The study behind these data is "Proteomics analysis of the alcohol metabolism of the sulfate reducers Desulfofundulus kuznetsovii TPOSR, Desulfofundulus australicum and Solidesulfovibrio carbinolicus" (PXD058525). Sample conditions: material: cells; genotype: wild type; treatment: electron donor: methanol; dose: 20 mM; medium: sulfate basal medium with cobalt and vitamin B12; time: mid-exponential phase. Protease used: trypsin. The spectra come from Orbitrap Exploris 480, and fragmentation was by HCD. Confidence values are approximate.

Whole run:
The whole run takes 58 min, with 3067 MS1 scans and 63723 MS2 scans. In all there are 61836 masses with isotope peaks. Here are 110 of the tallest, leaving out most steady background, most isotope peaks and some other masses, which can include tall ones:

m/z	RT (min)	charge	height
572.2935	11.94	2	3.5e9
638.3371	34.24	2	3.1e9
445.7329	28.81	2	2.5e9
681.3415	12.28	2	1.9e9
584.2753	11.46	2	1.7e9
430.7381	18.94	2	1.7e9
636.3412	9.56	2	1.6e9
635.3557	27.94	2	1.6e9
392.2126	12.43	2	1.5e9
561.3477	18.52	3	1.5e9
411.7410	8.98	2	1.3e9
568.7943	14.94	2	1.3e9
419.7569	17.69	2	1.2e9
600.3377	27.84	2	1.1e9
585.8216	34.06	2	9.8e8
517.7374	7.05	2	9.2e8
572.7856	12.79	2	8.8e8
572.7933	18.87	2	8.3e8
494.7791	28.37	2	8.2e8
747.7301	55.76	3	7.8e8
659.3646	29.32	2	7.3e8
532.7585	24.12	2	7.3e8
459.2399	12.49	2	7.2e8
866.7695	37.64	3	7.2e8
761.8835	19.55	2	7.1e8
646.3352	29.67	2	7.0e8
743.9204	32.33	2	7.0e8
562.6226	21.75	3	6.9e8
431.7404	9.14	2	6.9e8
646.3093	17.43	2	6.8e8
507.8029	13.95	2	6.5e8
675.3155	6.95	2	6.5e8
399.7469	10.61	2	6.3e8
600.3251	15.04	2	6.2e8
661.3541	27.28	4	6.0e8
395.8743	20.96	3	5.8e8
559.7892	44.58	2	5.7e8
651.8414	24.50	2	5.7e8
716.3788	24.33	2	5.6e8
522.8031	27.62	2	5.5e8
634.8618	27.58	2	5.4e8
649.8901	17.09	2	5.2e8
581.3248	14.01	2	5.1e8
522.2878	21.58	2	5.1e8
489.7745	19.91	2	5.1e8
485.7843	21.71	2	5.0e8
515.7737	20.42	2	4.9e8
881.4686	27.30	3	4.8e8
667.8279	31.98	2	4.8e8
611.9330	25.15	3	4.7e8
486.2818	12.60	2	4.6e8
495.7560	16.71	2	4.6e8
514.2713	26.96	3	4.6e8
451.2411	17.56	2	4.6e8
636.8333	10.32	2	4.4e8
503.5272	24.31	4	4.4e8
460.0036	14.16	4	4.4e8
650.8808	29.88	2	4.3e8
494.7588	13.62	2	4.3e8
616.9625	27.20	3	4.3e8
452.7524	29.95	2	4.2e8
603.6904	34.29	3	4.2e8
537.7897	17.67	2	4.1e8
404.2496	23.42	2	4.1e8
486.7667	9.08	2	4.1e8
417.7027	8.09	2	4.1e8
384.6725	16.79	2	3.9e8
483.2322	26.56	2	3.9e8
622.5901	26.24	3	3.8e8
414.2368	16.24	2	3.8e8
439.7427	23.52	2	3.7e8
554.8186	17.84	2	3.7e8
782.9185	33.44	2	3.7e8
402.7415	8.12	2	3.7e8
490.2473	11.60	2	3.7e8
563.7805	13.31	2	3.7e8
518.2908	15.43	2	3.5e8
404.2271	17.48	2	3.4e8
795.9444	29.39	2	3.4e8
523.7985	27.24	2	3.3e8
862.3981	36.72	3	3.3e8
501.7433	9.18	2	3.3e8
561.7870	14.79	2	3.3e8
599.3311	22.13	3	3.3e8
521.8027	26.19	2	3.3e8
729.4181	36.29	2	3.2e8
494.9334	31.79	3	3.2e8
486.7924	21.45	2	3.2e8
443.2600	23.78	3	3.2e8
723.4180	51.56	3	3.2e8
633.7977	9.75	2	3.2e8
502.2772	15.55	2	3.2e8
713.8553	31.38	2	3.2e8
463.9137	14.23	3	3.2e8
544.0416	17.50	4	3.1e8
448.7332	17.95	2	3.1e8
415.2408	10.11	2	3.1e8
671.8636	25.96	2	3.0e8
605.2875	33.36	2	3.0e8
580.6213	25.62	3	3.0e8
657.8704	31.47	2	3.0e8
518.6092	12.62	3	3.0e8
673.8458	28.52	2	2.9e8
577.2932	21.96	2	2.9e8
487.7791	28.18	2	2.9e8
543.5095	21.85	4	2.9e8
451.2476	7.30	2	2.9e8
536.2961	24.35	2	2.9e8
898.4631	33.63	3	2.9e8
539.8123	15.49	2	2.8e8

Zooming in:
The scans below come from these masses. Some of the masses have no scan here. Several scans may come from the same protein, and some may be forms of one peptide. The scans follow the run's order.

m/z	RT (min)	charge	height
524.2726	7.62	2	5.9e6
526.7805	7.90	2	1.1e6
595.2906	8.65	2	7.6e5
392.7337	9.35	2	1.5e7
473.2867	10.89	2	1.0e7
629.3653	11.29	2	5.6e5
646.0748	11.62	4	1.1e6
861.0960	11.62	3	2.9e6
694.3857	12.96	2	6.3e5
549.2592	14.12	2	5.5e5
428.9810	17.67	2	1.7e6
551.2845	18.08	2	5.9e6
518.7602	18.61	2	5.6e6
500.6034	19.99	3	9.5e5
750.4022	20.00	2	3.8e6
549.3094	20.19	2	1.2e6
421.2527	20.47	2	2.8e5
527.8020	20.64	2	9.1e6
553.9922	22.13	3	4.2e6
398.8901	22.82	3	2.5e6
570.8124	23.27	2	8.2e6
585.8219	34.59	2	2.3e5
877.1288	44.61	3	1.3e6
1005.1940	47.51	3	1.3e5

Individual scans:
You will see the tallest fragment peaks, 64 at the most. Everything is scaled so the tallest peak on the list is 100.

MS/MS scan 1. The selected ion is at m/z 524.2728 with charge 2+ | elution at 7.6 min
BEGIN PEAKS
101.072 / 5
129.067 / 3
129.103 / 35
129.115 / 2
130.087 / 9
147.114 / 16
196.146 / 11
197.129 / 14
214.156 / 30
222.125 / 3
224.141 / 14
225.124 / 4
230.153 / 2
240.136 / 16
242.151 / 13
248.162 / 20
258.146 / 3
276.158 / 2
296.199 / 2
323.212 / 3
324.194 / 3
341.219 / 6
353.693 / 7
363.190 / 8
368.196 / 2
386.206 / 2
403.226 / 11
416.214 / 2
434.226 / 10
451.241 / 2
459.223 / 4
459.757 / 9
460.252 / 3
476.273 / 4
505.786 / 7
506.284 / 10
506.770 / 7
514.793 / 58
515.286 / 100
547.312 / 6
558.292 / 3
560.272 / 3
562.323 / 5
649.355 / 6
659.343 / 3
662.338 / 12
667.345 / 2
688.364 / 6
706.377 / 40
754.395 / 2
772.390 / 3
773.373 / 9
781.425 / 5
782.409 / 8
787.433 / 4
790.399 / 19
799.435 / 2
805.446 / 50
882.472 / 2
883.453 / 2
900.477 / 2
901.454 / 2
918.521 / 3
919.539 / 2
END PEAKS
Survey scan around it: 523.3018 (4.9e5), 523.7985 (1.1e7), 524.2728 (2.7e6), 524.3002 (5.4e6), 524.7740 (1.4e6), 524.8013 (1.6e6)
Candidate: EKQDALSEK
Conf.: firm, 99%
Protein: Valine--tRNA ligase (valS, A0A4P6HFE9, Solidesulfovibrio carbinolicus)
Ion assignments: {"immonium Q": 101.072, "y1-H2O+": 129.103, "y1-NH3+": 130.087, "y1+": 147.114, "a2+": 230.153, "b2-H2O+": 240.136, "b2+": 258.146, "y2+": 276.158, "y3+": 363.190, "b3-H2O+": 368.196, "b3+": 386.206, "y8-NH3++": 451.241, "y4+": 476.273, "y5+": 547.312, "y6+": 662.338, "b6-H2O+": 667.345, "b7+": 772.390, "y7-NH3+": 773.373, "y7+": 790.399, "y8-H2O+": 900.477}
Probably co-isolated: QLVGSKGETK (2+, m/z 523.80): b2+ 242.151, y2+ 248.162, b3+ 341.219, y4+ 434.226, y5+ 562.323, y6+ 649.355, y7+ 706.377, b8+ 799.435, y8+ 805.446

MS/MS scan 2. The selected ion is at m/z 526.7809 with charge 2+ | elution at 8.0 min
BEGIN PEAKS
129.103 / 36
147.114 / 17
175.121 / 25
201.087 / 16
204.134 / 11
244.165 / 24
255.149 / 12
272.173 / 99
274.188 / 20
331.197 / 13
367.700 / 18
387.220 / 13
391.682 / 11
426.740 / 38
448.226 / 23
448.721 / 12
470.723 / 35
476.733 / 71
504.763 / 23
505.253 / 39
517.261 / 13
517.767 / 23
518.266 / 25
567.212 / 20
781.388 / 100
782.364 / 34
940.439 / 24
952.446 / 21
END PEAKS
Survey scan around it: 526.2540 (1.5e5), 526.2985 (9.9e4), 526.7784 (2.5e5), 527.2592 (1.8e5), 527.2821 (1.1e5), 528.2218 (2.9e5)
Candidate: AETPRPEPR
Conf.: good, 90%
Protein: PSP1 C-terminal domain-containing protein (C3Y92_16450, A0A4P6HPN9, Solidesulfovibrio carbinolicus)
Ion assignments: {"y1+": 175.121, "b2+": 201.087, "y2-NH3+": 255.149, "y2+": 272.173, "y6-NH3++": 367.700, "y7++": 426.740, "precursor-NH3++": 518.266, "b7+": 781.388}

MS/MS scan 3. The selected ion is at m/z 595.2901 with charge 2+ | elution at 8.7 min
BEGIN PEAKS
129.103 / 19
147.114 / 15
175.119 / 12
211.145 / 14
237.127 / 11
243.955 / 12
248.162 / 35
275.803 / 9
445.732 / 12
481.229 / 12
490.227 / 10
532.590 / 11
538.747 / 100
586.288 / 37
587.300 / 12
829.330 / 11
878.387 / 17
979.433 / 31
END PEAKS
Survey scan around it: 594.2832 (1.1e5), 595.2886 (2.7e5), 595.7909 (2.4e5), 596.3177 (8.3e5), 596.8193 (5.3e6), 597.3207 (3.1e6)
Candidate: LPTDEDRDTK
Conf.: good, 90%
Protein: PSP1 C-terminal domain-containing protein (C3Y92_16450, A0A4P6HPN9, Solidesulfovibrio carbinolicus)
Ion assignments: {"y1-H2O+": 129.103, "y1+": 147.114, "b2+": 211.145, "y2+": 248.162, "y8++": 490.227, "y9++": 538.747, "precursor-H2O++": 586.288, "y7+": 878.387, "y8+": 979.433}

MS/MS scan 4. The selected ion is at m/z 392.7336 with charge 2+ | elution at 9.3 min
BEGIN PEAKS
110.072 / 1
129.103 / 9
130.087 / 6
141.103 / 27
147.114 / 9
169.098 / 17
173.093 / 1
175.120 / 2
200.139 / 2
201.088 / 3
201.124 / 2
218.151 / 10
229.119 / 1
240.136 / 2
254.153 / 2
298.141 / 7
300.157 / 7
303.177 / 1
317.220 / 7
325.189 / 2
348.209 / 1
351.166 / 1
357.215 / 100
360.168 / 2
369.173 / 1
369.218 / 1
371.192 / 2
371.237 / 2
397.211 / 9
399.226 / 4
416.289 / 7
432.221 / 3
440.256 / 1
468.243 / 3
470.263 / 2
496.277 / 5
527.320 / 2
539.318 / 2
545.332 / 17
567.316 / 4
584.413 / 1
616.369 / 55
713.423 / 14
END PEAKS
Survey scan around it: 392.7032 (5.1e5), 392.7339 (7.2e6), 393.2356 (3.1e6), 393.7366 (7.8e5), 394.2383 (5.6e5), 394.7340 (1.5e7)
Candidate: APAEVVAK
Conf.: firm, 99%
Protein: Valine--tRNA ligase (valS, A0A4P6HFE9, Solidesulfovibrio carbinolicus)
Ion assignments: {"y1-H2O+": 129.103, "y1-NH3+": 130.087, "a2+": 141.103, "y1+": 147.114, "b2+": 169.098, "AE-CO internal": 173.093, "y2-H2O+": 200.139, "AE internal": 201.088, "y2-NH3+": 201.124, "y2+": 218.151, "EV internal": 229.119, "b3+": 240.136, "PAE internal": 298.141, "AEV internal": 300.157, "y3+": 317.220, "y7-H2O++": 348.209, "b4-H2O+": 351.166, "y7++": 357.215, "PAEV internal": 397.211, "AEVV internal": 399.226, "y4+": 416.289, "a5+": 440.256, "b5+": 468.243, "PAEVV internal": 496.277, "y5-H2O+": 527.320, "a6+": 539.318, "y5+": 545.332, "b6+": 567.316, "y6+": 616.369, "y7+": 713.423}

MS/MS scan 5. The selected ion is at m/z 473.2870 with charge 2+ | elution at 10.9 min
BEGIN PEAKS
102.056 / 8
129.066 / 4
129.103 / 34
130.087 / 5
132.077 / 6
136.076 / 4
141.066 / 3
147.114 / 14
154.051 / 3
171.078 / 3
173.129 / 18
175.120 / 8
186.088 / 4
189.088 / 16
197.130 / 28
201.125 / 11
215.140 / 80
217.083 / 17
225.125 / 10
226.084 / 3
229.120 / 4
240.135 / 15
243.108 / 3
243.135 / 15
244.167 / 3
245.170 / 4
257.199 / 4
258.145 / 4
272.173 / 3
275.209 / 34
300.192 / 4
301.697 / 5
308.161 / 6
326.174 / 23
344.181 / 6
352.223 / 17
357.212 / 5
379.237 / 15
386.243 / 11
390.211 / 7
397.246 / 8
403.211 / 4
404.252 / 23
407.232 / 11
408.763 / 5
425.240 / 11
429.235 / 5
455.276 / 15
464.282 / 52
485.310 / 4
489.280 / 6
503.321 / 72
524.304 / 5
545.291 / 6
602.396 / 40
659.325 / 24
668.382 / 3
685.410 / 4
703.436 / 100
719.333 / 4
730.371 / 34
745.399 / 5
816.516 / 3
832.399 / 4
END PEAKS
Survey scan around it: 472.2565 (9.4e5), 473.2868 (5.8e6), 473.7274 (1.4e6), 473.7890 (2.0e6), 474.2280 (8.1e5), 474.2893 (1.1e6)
Candidate: ELTVVEKK
Conf.: firm, 99%
Protein: Valine--tRNA ligase (valS, A0A4P6HFE9, Solidesulfovibrio carbinolicus)
Ion assignments: {"a1+": 102.056, "y1-H2O+": 129.103, "y1-NH3+": 130.087, "y1+": 147.114, "TV-CO internal": 173.129, "TV internal": 201.125, "a2+": 215.140, "b2-H2O+": 225.125, "VE internal": 229.120, "EK-H2O internal": 240.135, "b2+": 243.135, "y2-H2O+": 257.199, "EK internal": 258.145, "y2+": 275.209, "TVV internal": 300.192, "y5++": 301.697, "b3-H2O+": 326.174, "b3+": 344.181, "y6++": 352.223, "VEK internal": 357.212, "y3-H2O+": 386.243, "y3+": 404.252, "y7++": 408.763, "b4-H2O+": 425.240, "TVVE internal": 429.235, "precursor-H2O++": 464.282, "y4-H2O+": 485.310, "y4+": 503.321, "b5-H2O+": 524.304, "y5+": 602.396, "y6+": 703.436, "y7+": 816.516}

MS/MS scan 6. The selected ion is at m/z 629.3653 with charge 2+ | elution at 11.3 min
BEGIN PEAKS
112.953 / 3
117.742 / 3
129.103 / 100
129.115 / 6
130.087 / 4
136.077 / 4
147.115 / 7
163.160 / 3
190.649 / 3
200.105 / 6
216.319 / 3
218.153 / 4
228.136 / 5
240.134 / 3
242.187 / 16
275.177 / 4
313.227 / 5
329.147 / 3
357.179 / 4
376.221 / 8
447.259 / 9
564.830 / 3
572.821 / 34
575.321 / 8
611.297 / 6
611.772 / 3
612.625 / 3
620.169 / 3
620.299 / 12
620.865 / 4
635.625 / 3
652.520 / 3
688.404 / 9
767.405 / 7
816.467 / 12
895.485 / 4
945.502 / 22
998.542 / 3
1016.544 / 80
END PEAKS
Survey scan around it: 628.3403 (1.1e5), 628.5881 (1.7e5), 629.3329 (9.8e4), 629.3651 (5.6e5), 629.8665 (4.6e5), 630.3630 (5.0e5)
Candidate: LKAEQIQATGAK
Conf.: firm, 99%
Protein: Fe-S oxidoreductase (SAMN02745219_02671, A0A1M6JQL7, Desulfofundulus thermosubterraneus)
Ion assignments: {"y1-H2O+": 129.103, "y1-NH3+": 130.087, "y1+": 147.115, "QA internal": 200.105, "y2+": 218.153, "b2+": 242.187, "y3+": 275.177, "b3+": 313.227, "AEQ internal": 329.147, "y4+": 376.221, "y5+": 447.259, "y11++": 572.821, "y6+": 575.321, "precursor-NH3++": 620.865, "y7+": 688.404, "y8+": 816.467, "y9+": 945.502, "y10-H2O+": 998.542, "y10+": 1016.544}

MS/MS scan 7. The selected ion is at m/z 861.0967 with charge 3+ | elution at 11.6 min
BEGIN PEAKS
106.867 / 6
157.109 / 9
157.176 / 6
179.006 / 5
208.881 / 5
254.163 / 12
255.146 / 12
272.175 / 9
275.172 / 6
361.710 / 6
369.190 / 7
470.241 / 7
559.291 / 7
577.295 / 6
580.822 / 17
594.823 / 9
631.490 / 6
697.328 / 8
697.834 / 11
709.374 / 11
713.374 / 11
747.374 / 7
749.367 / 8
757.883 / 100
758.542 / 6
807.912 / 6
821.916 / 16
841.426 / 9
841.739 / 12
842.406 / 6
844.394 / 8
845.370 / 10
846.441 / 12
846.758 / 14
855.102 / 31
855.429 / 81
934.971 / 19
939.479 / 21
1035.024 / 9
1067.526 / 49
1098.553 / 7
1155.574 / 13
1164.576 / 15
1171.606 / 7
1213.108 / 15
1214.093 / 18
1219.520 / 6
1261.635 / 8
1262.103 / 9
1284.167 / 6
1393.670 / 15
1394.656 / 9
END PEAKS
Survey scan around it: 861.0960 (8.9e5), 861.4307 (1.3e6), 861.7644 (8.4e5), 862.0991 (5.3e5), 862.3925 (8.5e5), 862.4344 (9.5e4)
Candidate: RPGRPTGPGGPSAPGGDGAPEAQQNPR
Conf.: good, 90%
Protein: PSP1 C-terminal domain-containing protein (C3Y92_16450, A0A4P6HPN9, Solidesulfovibrio carbinolicus)
Ion assignments: {"y1-H2O+": 157.109, "b2+": 254.163, "y2-NH3+": 255.146, "y2+": 272.175, "b7++": 361.710, "y3-NH3+": 369.190, "y8++": 470.241, "b12++": 559.291, "b13++": 594.823, "y14++": 697.328, "y14++ isotope": 697.834, "y6+": 713.374, "b17-NH3++": 749.367, "b17++": 757.883, "b19++": 821.916, "y7+": 842.406, "y18-H2O++": 844.394, "precursor-H2O+++": 855.102, "precursor-NH3+++": 855.429, "b21++": 934.971, "y8+": 939.479, "y10+": 1067.526, "b24++": 1098.553, "b25++": 1155.574, "y25++": 1164.576, "b13-NH3+": 1171.606, "y26++": 1213.108, "y14+": 1393.670}

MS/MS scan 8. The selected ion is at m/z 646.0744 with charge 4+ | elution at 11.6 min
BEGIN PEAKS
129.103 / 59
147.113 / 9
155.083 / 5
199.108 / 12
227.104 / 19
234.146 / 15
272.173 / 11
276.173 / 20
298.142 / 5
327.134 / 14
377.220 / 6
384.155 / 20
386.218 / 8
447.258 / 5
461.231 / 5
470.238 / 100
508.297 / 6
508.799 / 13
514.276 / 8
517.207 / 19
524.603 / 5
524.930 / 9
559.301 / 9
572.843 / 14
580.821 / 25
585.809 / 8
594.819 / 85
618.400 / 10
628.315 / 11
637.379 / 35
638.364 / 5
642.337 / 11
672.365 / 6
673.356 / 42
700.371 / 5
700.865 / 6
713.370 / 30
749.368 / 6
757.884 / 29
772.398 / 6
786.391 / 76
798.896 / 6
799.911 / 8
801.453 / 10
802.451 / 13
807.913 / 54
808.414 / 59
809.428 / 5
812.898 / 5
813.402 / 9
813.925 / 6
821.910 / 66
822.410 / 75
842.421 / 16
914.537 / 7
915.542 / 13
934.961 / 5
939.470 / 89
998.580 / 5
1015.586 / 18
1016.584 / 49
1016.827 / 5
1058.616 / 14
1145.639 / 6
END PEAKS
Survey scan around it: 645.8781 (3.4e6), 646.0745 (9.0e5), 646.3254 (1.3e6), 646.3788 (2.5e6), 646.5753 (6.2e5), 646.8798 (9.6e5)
Same neutral mass as scan 7, in a different charge state and at about the same time. The peaks in common include scan 7's b17++, b19++, b21++, y2+, y6+, y7+, y8+ and y8++.
Candidate: RPGRPTGPGGPSAPGGDGAPEAQQNPR
Conf.: firm, 99%
Protein: PSP1 C-terminal domain-containing protein (C3Y92_16450, A0A4P6HPN9, Solidesulfovibrio carbinolicus)
Ion assignments: {"PG internal": 155.083, "PT internal": 199.108, "PE internal": 227.104, "b4++": 234.146, "y2+": 272.173, "APE internal": 298.142, "PGGD internal": 327.134, "PGGDG internal": 384.155, "y3+": 386.218, "y8-H2O++": 461.231, "y8++": 470.238, "y4+": 514.276, "b18+++": 524.603, "b12++": 559.301, "b13-H2O++": 585.809, "b13++": 594.819, "y5+": 642.337, "b16++": 700.371, "y6+": 713.370, "b17-NH3++": 749.368, "b17++": 757.884, "b18++": 786.391, "b8-H2O+": 801.453, "b19-H2O++": 812.898, "b19-NH3++": 813.402, "b19++": 821.910, "b19++ isotope": 822.410, "y7+": 842.421, "b21++": 934.961, "y8+": 939.470}
Probably co-isolated: FKTLKPEGGVSK (2+, m/z 645.87): y1+ 147.113, b2+ 276.173, b3+ 377.220, y5+ 447.258, b5+ 618.400, y7+ 673.356, y9+ 914.537, y10+ 1015.586

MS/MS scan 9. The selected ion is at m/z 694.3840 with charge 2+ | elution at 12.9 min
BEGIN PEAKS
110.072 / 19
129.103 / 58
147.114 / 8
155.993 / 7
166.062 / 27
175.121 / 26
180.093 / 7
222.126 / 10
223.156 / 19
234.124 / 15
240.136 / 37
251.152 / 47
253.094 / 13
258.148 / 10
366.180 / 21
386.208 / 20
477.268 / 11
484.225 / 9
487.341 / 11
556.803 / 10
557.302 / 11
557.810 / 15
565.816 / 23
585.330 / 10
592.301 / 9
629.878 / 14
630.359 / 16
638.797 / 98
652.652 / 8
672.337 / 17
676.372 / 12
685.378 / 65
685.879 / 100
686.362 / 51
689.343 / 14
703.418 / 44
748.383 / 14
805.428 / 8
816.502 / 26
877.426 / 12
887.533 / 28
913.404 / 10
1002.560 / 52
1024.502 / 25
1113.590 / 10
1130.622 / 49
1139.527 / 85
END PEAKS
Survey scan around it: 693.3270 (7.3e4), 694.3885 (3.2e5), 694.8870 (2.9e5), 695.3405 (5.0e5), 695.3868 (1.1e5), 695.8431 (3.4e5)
Relative to scan 1, the neutral mass is about 340.22 Da heavier. The peaks in common include that scan's b2+ and b3+. Shifted by that mass: scan 1's y1+ to 487.341 (y4+ here), y3+ to 703.418 (y6+ here), y4+ to 816.502 (y7+ here), y5+ to 887.533 (y8+ here), y6+ to 1002.560 (y9+ here).
Candidate: EKQDALSEKLAR
Conf.: firm, 99%
Protein: Valine--tRNA ligase (valS, A0A4P6HFE9, Solidesulfovibrio carbinolicus)
Ion assignments: {"y1+": 175.121, "b2-H2O+": 240.136, "b2+": 258.148, "b3+": 386.208, "y4+": 487.341, "y10-NH3++": 557.302, "y10++": 565.816, "precursor-H2O++": 685.378, "precursor-NH3++": 685.879, "y6+": 703.418, "y7+": 816.502, "y8+": 887.533, "y9+": 1002.560, "y10-NH3+": 1113.590, "y10+": 1130.622}

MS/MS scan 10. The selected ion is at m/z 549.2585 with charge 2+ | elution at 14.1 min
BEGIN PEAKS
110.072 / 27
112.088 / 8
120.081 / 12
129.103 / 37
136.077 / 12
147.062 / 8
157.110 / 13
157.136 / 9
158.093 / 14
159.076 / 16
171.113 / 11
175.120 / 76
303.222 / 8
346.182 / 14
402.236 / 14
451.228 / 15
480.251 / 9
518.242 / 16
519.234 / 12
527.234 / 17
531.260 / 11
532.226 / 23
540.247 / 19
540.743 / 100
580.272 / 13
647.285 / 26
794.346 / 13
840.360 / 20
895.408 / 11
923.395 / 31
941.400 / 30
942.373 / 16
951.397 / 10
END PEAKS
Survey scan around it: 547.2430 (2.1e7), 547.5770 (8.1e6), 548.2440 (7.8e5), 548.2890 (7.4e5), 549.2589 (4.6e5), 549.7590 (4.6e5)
Candidate: RTMEEFER
Conf.: firm, 99%
Protein: Fe-S oxidoreductase (SAMN02745219_02671, A0A1M6JQL7, Desulfofundulus thermosubterraneus)
Ion assignments: {"immonium R-NH3": 112.088, "immonium F": 120.081, "y1-H2O+": 157.110, "y1-NH3+": 158.093, "y1+": 175.120, "y3+": 451.228, "b4+": 518.242, "precursor-H2O++": 540.247, "precursor-NH3++": 540.743, "y4+": 580.272, "b5+": 647.285, "b6+": 794.346, "y6+": 840.360, "b7+": 923.395, "y7+": 941.400}

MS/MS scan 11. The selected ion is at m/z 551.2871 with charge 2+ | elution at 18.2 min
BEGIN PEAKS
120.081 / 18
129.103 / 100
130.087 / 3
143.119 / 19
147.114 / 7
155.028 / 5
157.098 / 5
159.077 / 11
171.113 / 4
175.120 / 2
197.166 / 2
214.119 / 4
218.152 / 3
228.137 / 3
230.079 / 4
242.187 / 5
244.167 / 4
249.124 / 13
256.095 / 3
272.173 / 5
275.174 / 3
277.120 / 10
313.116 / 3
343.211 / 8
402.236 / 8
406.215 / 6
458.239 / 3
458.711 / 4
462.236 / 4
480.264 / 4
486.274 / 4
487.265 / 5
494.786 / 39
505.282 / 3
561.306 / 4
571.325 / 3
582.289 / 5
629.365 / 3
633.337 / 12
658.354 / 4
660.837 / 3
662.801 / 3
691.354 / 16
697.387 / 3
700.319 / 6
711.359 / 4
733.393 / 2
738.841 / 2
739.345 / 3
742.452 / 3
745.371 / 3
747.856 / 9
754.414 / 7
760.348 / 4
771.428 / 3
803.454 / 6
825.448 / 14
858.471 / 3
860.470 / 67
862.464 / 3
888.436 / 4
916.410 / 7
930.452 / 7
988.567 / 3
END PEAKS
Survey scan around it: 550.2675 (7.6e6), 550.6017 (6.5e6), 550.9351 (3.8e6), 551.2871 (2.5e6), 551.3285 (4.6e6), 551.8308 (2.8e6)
Candidate: FEAGPDVAAPK
Conf.: good, 90%
Protein: Valine--tRNA ligase (valS, A0A4P6HFE9, Solidesulfovibrio carbinolicus)
Ion assignments: {"immonium F": 120.081, "y1-H2O+": 129.103, "y1-NH3+": 130.087, "y1+": 147.114, "y2+": 244.167, "a2+": 249.124, "b2+": 277.120, "y7+": 697.387, "y8+": 754.414, "y9+": 825.448}

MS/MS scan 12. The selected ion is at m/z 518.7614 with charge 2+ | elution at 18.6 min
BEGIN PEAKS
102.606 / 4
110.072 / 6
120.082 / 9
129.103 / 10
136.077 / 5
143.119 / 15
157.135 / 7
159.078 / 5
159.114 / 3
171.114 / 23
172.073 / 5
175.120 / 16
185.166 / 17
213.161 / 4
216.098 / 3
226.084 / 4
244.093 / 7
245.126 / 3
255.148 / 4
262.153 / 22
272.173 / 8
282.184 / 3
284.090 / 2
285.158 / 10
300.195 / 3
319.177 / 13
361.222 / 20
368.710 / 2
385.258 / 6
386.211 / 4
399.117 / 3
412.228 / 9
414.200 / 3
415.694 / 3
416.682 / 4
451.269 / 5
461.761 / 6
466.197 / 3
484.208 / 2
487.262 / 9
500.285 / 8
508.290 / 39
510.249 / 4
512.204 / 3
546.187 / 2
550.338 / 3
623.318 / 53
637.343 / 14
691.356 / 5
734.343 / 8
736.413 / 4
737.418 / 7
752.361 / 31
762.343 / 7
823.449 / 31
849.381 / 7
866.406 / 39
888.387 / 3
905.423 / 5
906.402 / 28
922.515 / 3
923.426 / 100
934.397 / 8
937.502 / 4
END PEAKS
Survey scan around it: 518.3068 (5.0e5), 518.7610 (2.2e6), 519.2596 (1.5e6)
Candidate: LGNEDFVSR
Conf.: firm, 99%
Protein: Valine--tRNA ligase (valS, A0A4P6HFE9, Solidesulfovibrio carbinolicus)
Ion assignments: {"immonium F": 120.082, "a2+": 143.119, "b2+": 171.114, "GN internal": 172.073, "y1+": 175.120, "NE-CO internal": 216.098, "NE-H2O internal": 226.084, "NE internal": 244.093, "y2-NH3+": 245.126, "y2+": 262.153, "b3+": 285.158, "y3+": 361.222, "b4+": 414.200, "y4+": 508.290, "precursor-NH3++": 510.249, "b5-NH3+": 512.204, "y5+": 623.318, "y6+": 752.361, "y7-NH3+": 849.381, "y7+": 866.406, "y8-H2O+": 905.423, "y8-NH3+": 906.402, "y8+": 923.426}
Probably co-isolated: IVSVHDLPR (2+, m/z 518.31): b2+ 213.161, y2+ 272.173, b3+ 300.195, y3+ 385.258, y4+ 500.285, y5+ 637.343, y6+ 736.413, y7+ 823.449, y8+ 922.515

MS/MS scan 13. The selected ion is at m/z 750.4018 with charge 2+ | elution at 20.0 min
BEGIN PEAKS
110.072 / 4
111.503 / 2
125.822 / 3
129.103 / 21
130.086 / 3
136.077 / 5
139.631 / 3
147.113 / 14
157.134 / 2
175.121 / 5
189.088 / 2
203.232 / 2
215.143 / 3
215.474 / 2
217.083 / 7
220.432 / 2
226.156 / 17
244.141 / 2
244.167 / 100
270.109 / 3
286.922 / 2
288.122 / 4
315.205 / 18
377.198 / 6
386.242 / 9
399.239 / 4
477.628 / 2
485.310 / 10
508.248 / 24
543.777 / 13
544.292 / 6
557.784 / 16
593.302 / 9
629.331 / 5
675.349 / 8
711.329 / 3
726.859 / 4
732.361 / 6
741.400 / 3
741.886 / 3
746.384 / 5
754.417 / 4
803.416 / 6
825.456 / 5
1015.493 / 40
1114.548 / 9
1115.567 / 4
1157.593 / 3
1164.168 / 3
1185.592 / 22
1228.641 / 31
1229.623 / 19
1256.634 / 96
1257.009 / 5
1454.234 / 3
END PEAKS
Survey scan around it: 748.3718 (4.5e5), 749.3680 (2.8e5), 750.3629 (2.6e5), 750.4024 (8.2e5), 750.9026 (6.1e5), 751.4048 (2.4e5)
Compared with scan 11, this peptide measures about 398.23 Da heavier. Shared peaks include scan 11's y1+, y2+, y8+ and y9+. Moved by the same mass: scan 11's b2+ to 675.349 (b5+ here).
Candidate: LERFEAGPDVAAPK
Conf.: firm, 99%
Protein: Valine--tRNA ligase (valS, A0A4P6HFE9, Solidesulfovibrio carbinolicus)
Ion assignments: {"y1-H2O+": 129.103, "y1-NH3+": 130.086, "y1+": 147.113, "a2+": 215.143, "y2-H2O+": 226.156, "y2+": 244.167, "GPD internal": 270.109, "y3+": 315.205, "y4+": 386.242, "b3+": 399.239, "y5+": 485.310, "b9++": 508.248, "b10++": 557.784, "b11++": 593.302, "y12++": 629.331, "b5+": 675.349, "precursor-H2O++": 741.400, "precursor-NH3++": 741.886, "b6+": 746.384, "y8+": 754.417, "b7+": 803.416, "y9+": 825.456, "b9+": 1015.493, "b10+": 1114.548, "b11+": 1185.592, "a12+": 1228.641, "b12+": 1256.634}

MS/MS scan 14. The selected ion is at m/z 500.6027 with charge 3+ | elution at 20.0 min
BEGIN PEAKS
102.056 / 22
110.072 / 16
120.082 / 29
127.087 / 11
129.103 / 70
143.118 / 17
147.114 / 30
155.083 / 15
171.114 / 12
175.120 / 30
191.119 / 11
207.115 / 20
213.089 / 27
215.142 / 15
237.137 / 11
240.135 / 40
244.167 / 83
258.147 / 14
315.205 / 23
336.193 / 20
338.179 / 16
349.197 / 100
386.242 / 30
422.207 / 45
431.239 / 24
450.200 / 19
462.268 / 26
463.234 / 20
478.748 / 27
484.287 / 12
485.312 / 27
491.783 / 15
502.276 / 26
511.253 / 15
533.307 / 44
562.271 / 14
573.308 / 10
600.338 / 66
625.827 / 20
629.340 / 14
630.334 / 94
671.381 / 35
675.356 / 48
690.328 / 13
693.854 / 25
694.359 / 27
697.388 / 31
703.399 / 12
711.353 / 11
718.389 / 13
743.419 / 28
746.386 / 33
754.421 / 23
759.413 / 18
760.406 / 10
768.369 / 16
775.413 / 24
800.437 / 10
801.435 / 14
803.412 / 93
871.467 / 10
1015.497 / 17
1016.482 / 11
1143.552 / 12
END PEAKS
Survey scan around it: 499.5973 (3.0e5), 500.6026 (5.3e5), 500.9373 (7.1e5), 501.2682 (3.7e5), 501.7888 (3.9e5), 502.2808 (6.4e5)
Same neutral mass as scan 13, at another charge and at about the same time. The peaks in common include that scan's b9+, y1+, y2+, y3+, y4+, y5+, y8+ and y12++.
Candidate: LERFEAGPDVAAPK
Conf.: firm, 99%
Protein: Valine--tRNA ligase (valS, A0A4P6HFE9, Solidesulfovibrio carbinolicus)
Ion assignments: {"immonium E": 102.056, "immonium F": 120.082, "GP-CO internal": 127.087, "y1-H2O+": 129.103, "VA-CO internal": 143.118, "y1+": 147.114, "GP internal": 155.083, "VA internal": 171.114, "b3-H2O++": 191.119, "PD internal": 213.089, "a2+": 215.142, "AAP internal": 240.135, "y2+": 244.167, "y3+": 315.205, "b5++": 338.179, "y7++": 349.197, "y4+": 386.242, "y5+": 485.312, "y6+": 600.338, "y12++": 629.340, "b5+": 675.356, "y13++": 693.854, "y13++ isotope": 694.359, "y7+": 697.388, "a6+": 718.389, "b6+": 746.386, "y8+": 754.421, "a7+": 775.413, "b7+": 803.412, "b9+": 1015.497}

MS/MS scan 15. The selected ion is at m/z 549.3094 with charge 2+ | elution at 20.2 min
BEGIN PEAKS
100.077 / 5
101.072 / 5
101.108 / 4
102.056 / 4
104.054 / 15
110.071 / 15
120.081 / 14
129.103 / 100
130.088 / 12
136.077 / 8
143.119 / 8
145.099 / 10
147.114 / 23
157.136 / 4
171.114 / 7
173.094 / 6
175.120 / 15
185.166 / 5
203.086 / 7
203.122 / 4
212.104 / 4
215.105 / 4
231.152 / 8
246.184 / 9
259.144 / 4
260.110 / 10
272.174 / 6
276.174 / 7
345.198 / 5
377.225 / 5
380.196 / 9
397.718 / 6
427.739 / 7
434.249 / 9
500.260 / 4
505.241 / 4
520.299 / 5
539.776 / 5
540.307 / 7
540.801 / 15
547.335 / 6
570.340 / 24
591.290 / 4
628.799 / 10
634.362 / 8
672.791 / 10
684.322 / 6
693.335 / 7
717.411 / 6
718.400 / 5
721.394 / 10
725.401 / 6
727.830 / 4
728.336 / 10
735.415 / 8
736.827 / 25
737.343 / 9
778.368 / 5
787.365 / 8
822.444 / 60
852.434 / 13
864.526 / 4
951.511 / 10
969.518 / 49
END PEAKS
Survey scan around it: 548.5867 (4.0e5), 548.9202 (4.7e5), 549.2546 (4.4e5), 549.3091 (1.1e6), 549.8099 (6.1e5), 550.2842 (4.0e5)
Candidate: KFSTSLGMVK
Conf.: firm, 99%
Protein: PSP1 C-terminal domain-containing protein (C3Y92_16450, A0A4P6HPN9, Solidesulfovibrio carbinolicus)
Ion assignments: {"a1+": 101.108, "immonium M": 104.054, "immonium F": 120.081, "y1-H2O+": 129.103, "y1-NH3+": 130.088, "LG-CO internal": 143.119, "y1+": 147.114, "LG internal": 171.114, "y2+": 246.184, "b2-NH3+": 259.144, "b2+": 276.174, "b3-H2O+": 345.198, "y3+": 377.225, "y4+": 434.249, "precursor-H2O++": 540.307, "precursor-NH3++": 540.801, "y5+": 547.335, "y6+": 634.362, "y7-H2O+": 717.411, "b7+": 721.394, "y7+": 735.415, "y8+": 822.444, "b8+": 852.434, "b9+": 951.511, "y9+": 969.518}

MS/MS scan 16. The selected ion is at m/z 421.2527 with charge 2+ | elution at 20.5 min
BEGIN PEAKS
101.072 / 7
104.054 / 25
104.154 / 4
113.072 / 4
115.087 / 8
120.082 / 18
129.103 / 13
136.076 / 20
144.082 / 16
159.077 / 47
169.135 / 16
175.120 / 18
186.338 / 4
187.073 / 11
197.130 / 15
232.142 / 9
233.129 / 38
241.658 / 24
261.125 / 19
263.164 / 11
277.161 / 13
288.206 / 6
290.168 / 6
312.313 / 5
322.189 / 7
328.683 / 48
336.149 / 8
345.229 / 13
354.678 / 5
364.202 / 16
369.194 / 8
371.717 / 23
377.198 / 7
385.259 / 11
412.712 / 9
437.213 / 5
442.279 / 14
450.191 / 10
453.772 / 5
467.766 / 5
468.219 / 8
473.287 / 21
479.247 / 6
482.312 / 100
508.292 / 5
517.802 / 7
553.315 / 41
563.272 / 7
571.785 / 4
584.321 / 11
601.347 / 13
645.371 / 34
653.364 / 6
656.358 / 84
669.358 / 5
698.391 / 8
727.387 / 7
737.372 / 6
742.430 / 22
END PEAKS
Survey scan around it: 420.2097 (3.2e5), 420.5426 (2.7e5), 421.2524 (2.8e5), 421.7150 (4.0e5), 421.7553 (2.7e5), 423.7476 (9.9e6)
Candidate: VPYPPLR
Conf.: firm, 99%
Protein: Valine--tRNA ligase (valS, A0A4P6HFE9, Solidesulfovibrio carbinolicus)
Ion assignments: {"immonium Y": 136.076, "a2+": 169.135, "y1+": 175.120, "b2+": 197.130, "y4++": 241.658, "y2+": 288.206, "y6++": 371.717, "y3+": 385.259, "y4+": 482.312, "y5+": 645.371, "y6+": 742.430}

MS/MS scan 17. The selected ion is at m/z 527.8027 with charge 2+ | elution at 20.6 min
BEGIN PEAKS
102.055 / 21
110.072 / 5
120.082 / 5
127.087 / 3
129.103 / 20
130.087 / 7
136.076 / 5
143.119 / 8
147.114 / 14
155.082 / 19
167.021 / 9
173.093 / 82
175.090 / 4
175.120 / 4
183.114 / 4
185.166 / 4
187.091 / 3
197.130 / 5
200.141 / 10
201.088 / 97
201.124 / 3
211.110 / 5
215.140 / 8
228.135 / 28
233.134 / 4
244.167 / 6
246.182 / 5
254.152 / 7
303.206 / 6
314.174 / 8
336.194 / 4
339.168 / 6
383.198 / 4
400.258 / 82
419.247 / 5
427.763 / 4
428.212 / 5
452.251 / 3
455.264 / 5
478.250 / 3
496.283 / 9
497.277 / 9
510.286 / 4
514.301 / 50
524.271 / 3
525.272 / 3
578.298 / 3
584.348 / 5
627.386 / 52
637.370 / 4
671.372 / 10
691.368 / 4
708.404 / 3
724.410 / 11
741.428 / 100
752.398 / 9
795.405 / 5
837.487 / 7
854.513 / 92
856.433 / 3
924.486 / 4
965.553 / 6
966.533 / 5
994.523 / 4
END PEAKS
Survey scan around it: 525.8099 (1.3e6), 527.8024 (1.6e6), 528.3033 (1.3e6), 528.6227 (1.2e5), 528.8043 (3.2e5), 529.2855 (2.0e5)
Candidate: AELNINPGVK
Conf.: firm, 99%
Protein: Valine--tRNA ligase (valS, A0A4P6HFE9, Solidesulfovibrio carbinolicus)
Ion assignments: {"immonium E": 102.055, "PG-CO internal": 127.087, "y1-H2O+": 129.103, "y1-NH3+": 130.087, "y1+": 147.114, "PG internal": 155.082, "a2+": 173.093, "LN-CO internal": 200.141, "b2+": 201.088, "LN internal": 228.135, "y2+": 246.182, "PGV internal": 254.152, "y3+": 303.206, "b3+": 314.174, "y4+": 400.258, "y8-NH3++": 419.247, "y8++": 427.763, "b4+": 428.212, "LNIN internal": 455.264, "y5-NH3+": 497.277, "y5+": 514.301, "b5-NH3+": 524.271, "y6+": 627.386, "y7-NH3+": 724.410, "y7+": 741.428, "b7+": 752.398, "y8-NH3+": 837.487, "y8+": 854.513, "y9-H2O+": 965.553, "y9-NH3+": 966.533}

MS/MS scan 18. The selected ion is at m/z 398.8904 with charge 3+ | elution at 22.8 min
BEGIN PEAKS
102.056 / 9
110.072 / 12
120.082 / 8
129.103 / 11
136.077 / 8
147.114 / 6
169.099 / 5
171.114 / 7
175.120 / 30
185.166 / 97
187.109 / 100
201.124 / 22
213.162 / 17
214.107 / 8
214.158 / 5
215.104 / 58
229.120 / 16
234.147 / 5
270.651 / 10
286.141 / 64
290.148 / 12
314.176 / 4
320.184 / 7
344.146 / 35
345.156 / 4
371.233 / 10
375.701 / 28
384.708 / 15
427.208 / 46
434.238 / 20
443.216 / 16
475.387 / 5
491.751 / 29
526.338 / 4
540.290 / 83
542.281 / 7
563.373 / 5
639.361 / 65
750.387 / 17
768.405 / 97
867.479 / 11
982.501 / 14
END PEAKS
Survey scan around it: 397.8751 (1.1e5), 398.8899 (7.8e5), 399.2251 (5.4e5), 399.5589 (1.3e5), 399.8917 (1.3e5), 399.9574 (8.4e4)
Candidate: LVDVEVLHDR
Conf.: firm, 99%
Protein: PSP1 C-terminal domain-containing protein (C3Y92_16450, A0A4P6HPN9, Solidesulfovibrio carbinolicus)
Ion assignments: {"immonium E": 102.056, "immonium H": 110.072, "y1+": 175.120, "a2+": 185.166, "VD-CO internal": 187.109, "VE-CO internal": 201.124, "b2+": 213.162, "y3++": 214.107, "VD internal": 215.104, "VE internal": 229.120, "y4++": 270.651, "y2+": 290.148, "y5++": 320.184, "DVE internal": 344.146, "y6-H2O++": 375.701, "y6++": 384.708, "y3+": 427.208, "y7++": 434.238, "VDVE internal": 443.216, "y8++": 491.751, "y4+": 540.290, "y5+": 639.361, "y6-H2O+": 750.387, "y6+": 768.405, "y7+": 867.479, "y8+": 982.501}

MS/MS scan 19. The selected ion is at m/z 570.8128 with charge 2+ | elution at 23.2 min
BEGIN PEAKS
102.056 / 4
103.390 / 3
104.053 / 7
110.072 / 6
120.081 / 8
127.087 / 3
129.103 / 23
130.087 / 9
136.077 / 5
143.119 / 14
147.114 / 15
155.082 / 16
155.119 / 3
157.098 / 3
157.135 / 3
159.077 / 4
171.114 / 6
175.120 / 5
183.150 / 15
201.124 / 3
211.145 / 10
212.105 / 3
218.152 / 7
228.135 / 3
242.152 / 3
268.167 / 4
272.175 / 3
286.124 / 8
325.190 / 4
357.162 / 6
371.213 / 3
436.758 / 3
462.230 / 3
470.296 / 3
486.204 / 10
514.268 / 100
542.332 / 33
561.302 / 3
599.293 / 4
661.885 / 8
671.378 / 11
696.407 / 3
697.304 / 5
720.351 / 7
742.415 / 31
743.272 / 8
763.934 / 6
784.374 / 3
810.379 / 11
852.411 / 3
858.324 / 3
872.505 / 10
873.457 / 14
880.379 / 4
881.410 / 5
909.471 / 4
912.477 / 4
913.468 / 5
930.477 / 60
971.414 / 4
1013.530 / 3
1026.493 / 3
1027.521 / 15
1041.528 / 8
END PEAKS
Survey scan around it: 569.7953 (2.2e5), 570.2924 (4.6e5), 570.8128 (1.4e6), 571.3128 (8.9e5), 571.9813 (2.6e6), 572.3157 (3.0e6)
Candidate: LPGMAEPNLAK
Conf.: firm, 99%
Protein: Valine--tRNA ligase (valS, A0A4P6HFE9, Solidesulfovibrio carbinolicus)
Ion assignments: {"immonium E": 102.056, "immonium M": 104.053, "PG-CO internal": 127.087, "y1-H2O+": 129.103, "y1-NH3+": 130.087, "y1+": 147.114, "PG internal": 155.082, "a2+": 183.150, "y2-NH3+": 201.124, "b2+": 211.145, "PN internal": 212.105, "y2+": 218.152, "NL internal": 228.135, "b3+": 268.167, "PGM internal": 286.124, "PNL internal": 325.190, "PGMA internal": 357.162, "PGMAE internal": 486.204, "y10++": 514.268, "y5+": 542.332, "b6+": 599.293, "y6+": 671.378, "y7+": 742.415, "b8+": 810.379, "y8+": 873.457, "y9+": 930.477, "y10+": 1027.521}

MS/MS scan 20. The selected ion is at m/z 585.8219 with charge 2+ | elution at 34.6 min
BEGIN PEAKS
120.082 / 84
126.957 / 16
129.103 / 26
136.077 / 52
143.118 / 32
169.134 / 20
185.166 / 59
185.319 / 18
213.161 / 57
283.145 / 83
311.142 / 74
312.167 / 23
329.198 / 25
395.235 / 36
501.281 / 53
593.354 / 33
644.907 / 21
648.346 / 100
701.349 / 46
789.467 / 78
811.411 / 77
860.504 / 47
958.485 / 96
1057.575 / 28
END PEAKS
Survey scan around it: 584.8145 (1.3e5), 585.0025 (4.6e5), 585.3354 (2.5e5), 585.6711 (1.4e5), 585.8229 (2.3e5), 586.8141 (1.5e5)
Candidate: IVFYFTAPGR
Conf.: firm, 99%
Protein: PSP1 C-terminal domain-containing protein (C3Y92_16450, A0A4P6HPN9, Solidesulfovibrio carbinolicus)
Ion assignments: {"immonium F": 120.082, "immonium Y": 136.077, "a2+": 185.166, "b2+": 213.161, "FY-CO internal": 283.145, "FY internal": 311.142, "y3-NH3+": 312.167, "y3+": 329.198, "y5+": 501.281, "y6+": 648.346, "y7+": 811.411, "y8+": 958.485}

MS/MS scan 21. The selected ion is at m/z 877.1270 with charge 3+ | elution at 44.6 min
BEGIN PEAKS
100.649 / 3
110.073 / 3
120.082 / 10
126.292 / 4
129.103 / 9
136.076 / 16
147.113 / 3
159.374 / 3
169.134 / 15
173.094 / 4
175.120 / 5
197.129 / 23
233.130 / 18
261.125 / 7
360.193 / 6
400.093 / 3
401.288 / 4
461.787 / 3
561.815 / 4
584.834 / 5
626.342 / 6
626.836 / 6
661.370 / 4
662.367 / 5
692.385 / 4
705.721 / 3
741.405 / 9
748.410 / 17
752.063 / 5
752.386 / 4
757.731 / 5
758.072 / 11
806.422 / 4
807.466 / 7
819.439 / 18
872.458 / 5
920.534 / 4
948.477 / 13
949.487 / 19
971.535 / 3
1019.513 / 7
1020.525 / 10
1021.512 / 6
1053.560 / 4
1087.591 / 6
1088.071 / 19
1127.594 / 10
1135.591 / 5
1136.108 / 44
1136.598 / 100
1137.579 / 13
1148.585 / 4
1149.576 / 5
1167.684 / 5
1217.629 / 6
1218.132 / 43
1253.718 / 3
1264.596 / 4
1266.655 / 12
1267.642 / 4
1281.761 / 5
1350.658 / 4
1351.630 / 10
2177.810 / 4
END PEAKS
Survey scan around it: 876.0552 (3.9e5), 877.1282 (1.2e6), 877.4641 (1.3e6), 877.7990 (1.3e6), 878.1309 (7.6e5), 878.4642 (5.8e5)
Compared with scan 16, this peptide measures about 1787.87 Da heavier. Recurring here: scan 16's b2+ and y1+. Moved by the same mass, divided by the ion's charge: that scan's y4++ to 1135.591 (y20++ here).
Candidate: VPYPPLRTELISDEAEASMELLR
Conf.: firm, 99%
Protein: Valine--tRNA ligase (valS, A0A4P6HFE9, Solidesulfovibrio carbinolicus)
Ion assignments: {"immonium Y": 136.076, "a2+": 169.134, "y1+": 175.120, "b2+": 197.129, "b3+": 360.193, "y3+": 401.288, "y5+": 661.370, "b13++": 741.405, "y6+": 748.410, "y7+": 819.439, "y8+": 948.477, "y9+": 1019.513, "y20++": 1135.591}

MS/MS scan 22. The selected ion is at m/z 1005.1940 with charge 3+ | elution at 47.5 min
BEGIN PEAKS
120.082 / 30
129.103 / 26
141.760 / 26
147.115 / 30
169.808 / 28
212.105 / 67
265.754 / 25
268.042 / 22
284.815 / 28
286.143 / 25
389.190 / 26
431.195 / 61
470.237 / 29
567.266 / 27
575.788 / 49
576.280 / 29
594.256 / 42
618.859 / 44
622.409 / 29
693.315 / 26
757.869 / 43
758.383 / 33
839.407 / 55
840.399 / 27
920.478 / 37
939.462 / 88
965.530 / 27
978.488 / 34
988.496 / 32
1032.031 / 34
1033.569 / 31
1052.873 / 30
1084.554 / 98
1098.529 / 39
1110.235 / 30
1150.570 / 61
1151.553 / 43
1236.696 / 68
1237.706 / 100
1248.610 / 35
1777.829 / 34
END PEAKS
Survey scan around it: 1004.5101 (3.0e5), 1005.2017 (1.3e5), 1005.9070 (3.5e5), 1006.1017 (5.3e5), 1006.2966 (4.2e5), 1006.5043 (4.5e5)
Candidate: no peptide assigned

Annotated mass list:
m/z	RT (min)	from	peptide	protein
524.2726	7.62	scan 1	EKQDALSEK	valS
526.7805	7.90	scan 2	AETPRPEPR	PSP1 C-terminal domain-containing protein (A0A4P6HPN9)
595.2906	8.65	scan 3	LPTDEDRDTK	PSP1 C-terminal domain-containing protein (A0A4P6HPN9)
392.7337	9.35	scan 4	APAEVVAK	valS
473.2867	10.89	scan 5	ELTVVEKK	valS
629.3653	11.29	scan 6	LKAEQIQATGAK	Fe-S oxidoreductase (A0A1M6JQL7)
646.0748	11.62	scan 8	RPGRPTGPGGPSAPGGDGAPEAQQNPR	PSP1 C-terminal domain-containing protein (A0A4P6HPN9)
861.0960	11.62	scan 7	RPGRPTGPGGPSAPGGDGAPEAQQNPR	PSP1 C-terminal domain-containing protein (A0A4P6HPN9)
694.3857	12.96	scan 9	EKQDALSEKLAR	valS
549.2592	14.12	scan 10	RTMEEFER	Fe-S oxidoreductase (A0A1M6JQL7)
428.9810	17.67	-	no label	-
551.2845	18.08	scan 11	FEAGPDVAAPK	valS
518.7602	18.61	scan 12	LGNEDFVSR	valS
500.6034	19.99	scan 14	LERFEAGPDVAAPK	valS
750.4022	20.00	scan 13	LERFEAGPDVAAPK	valS
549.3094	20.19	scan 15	KFSTSLGMVK	PSP1 C-terminal domain-containing protein (A0A4P6HPN9)
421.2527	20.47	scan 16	VPYPPLR	valS
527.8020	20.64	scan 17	AELNINPGVK	valS
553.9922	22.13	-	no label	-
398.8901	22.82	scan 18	LVDVEVLHDR	PSP1 C-terminal domain-containing protein (A0A4P6HPN9)
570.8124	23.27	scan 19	LPGMAEPNLAK	valS
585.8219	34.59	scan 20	IVFYFTAPGR	PSP1 C-terminal domain-containing protein (A0A4P6HPN9)
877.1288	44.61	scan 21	VPYPPLRTELISDEAEASMELLR	valS
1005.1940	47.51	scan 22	no label	-

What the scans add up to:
- Scans 1, 4, 5, 9, 11, 12, 13, 14, 16, 17, 19 and 21: 11 peptides of Valine--tRNA ligase (valS, A0A4P6HFE9, Solidesulfovibrio carbinolicus). These scans cover residues 702-735, 746-755, 784-797, 836-860 and 863-874 of its 888 residues.
- Scans 2, 3, 7, 8, 15, 18 and 20: 6 peptides of PSP1 C-terminal domain-containing protein (C3Y92_16450, A0A4P6HPN9, Solidesulfovibrio carbinolicus). These scans cover residues 66-75, 102-111, 114-123, 225-234, 285-293 and 445-471 of its 497 residues.
- Scans 6 and 10: 2 peptides of Fe-S oxidoreductase (SAMN02745219_02671, A0A1M6JQL7, Desulfofundulus thermosubterraneus). These scans cover residues 225-232 and 357-368 of its 417 residues.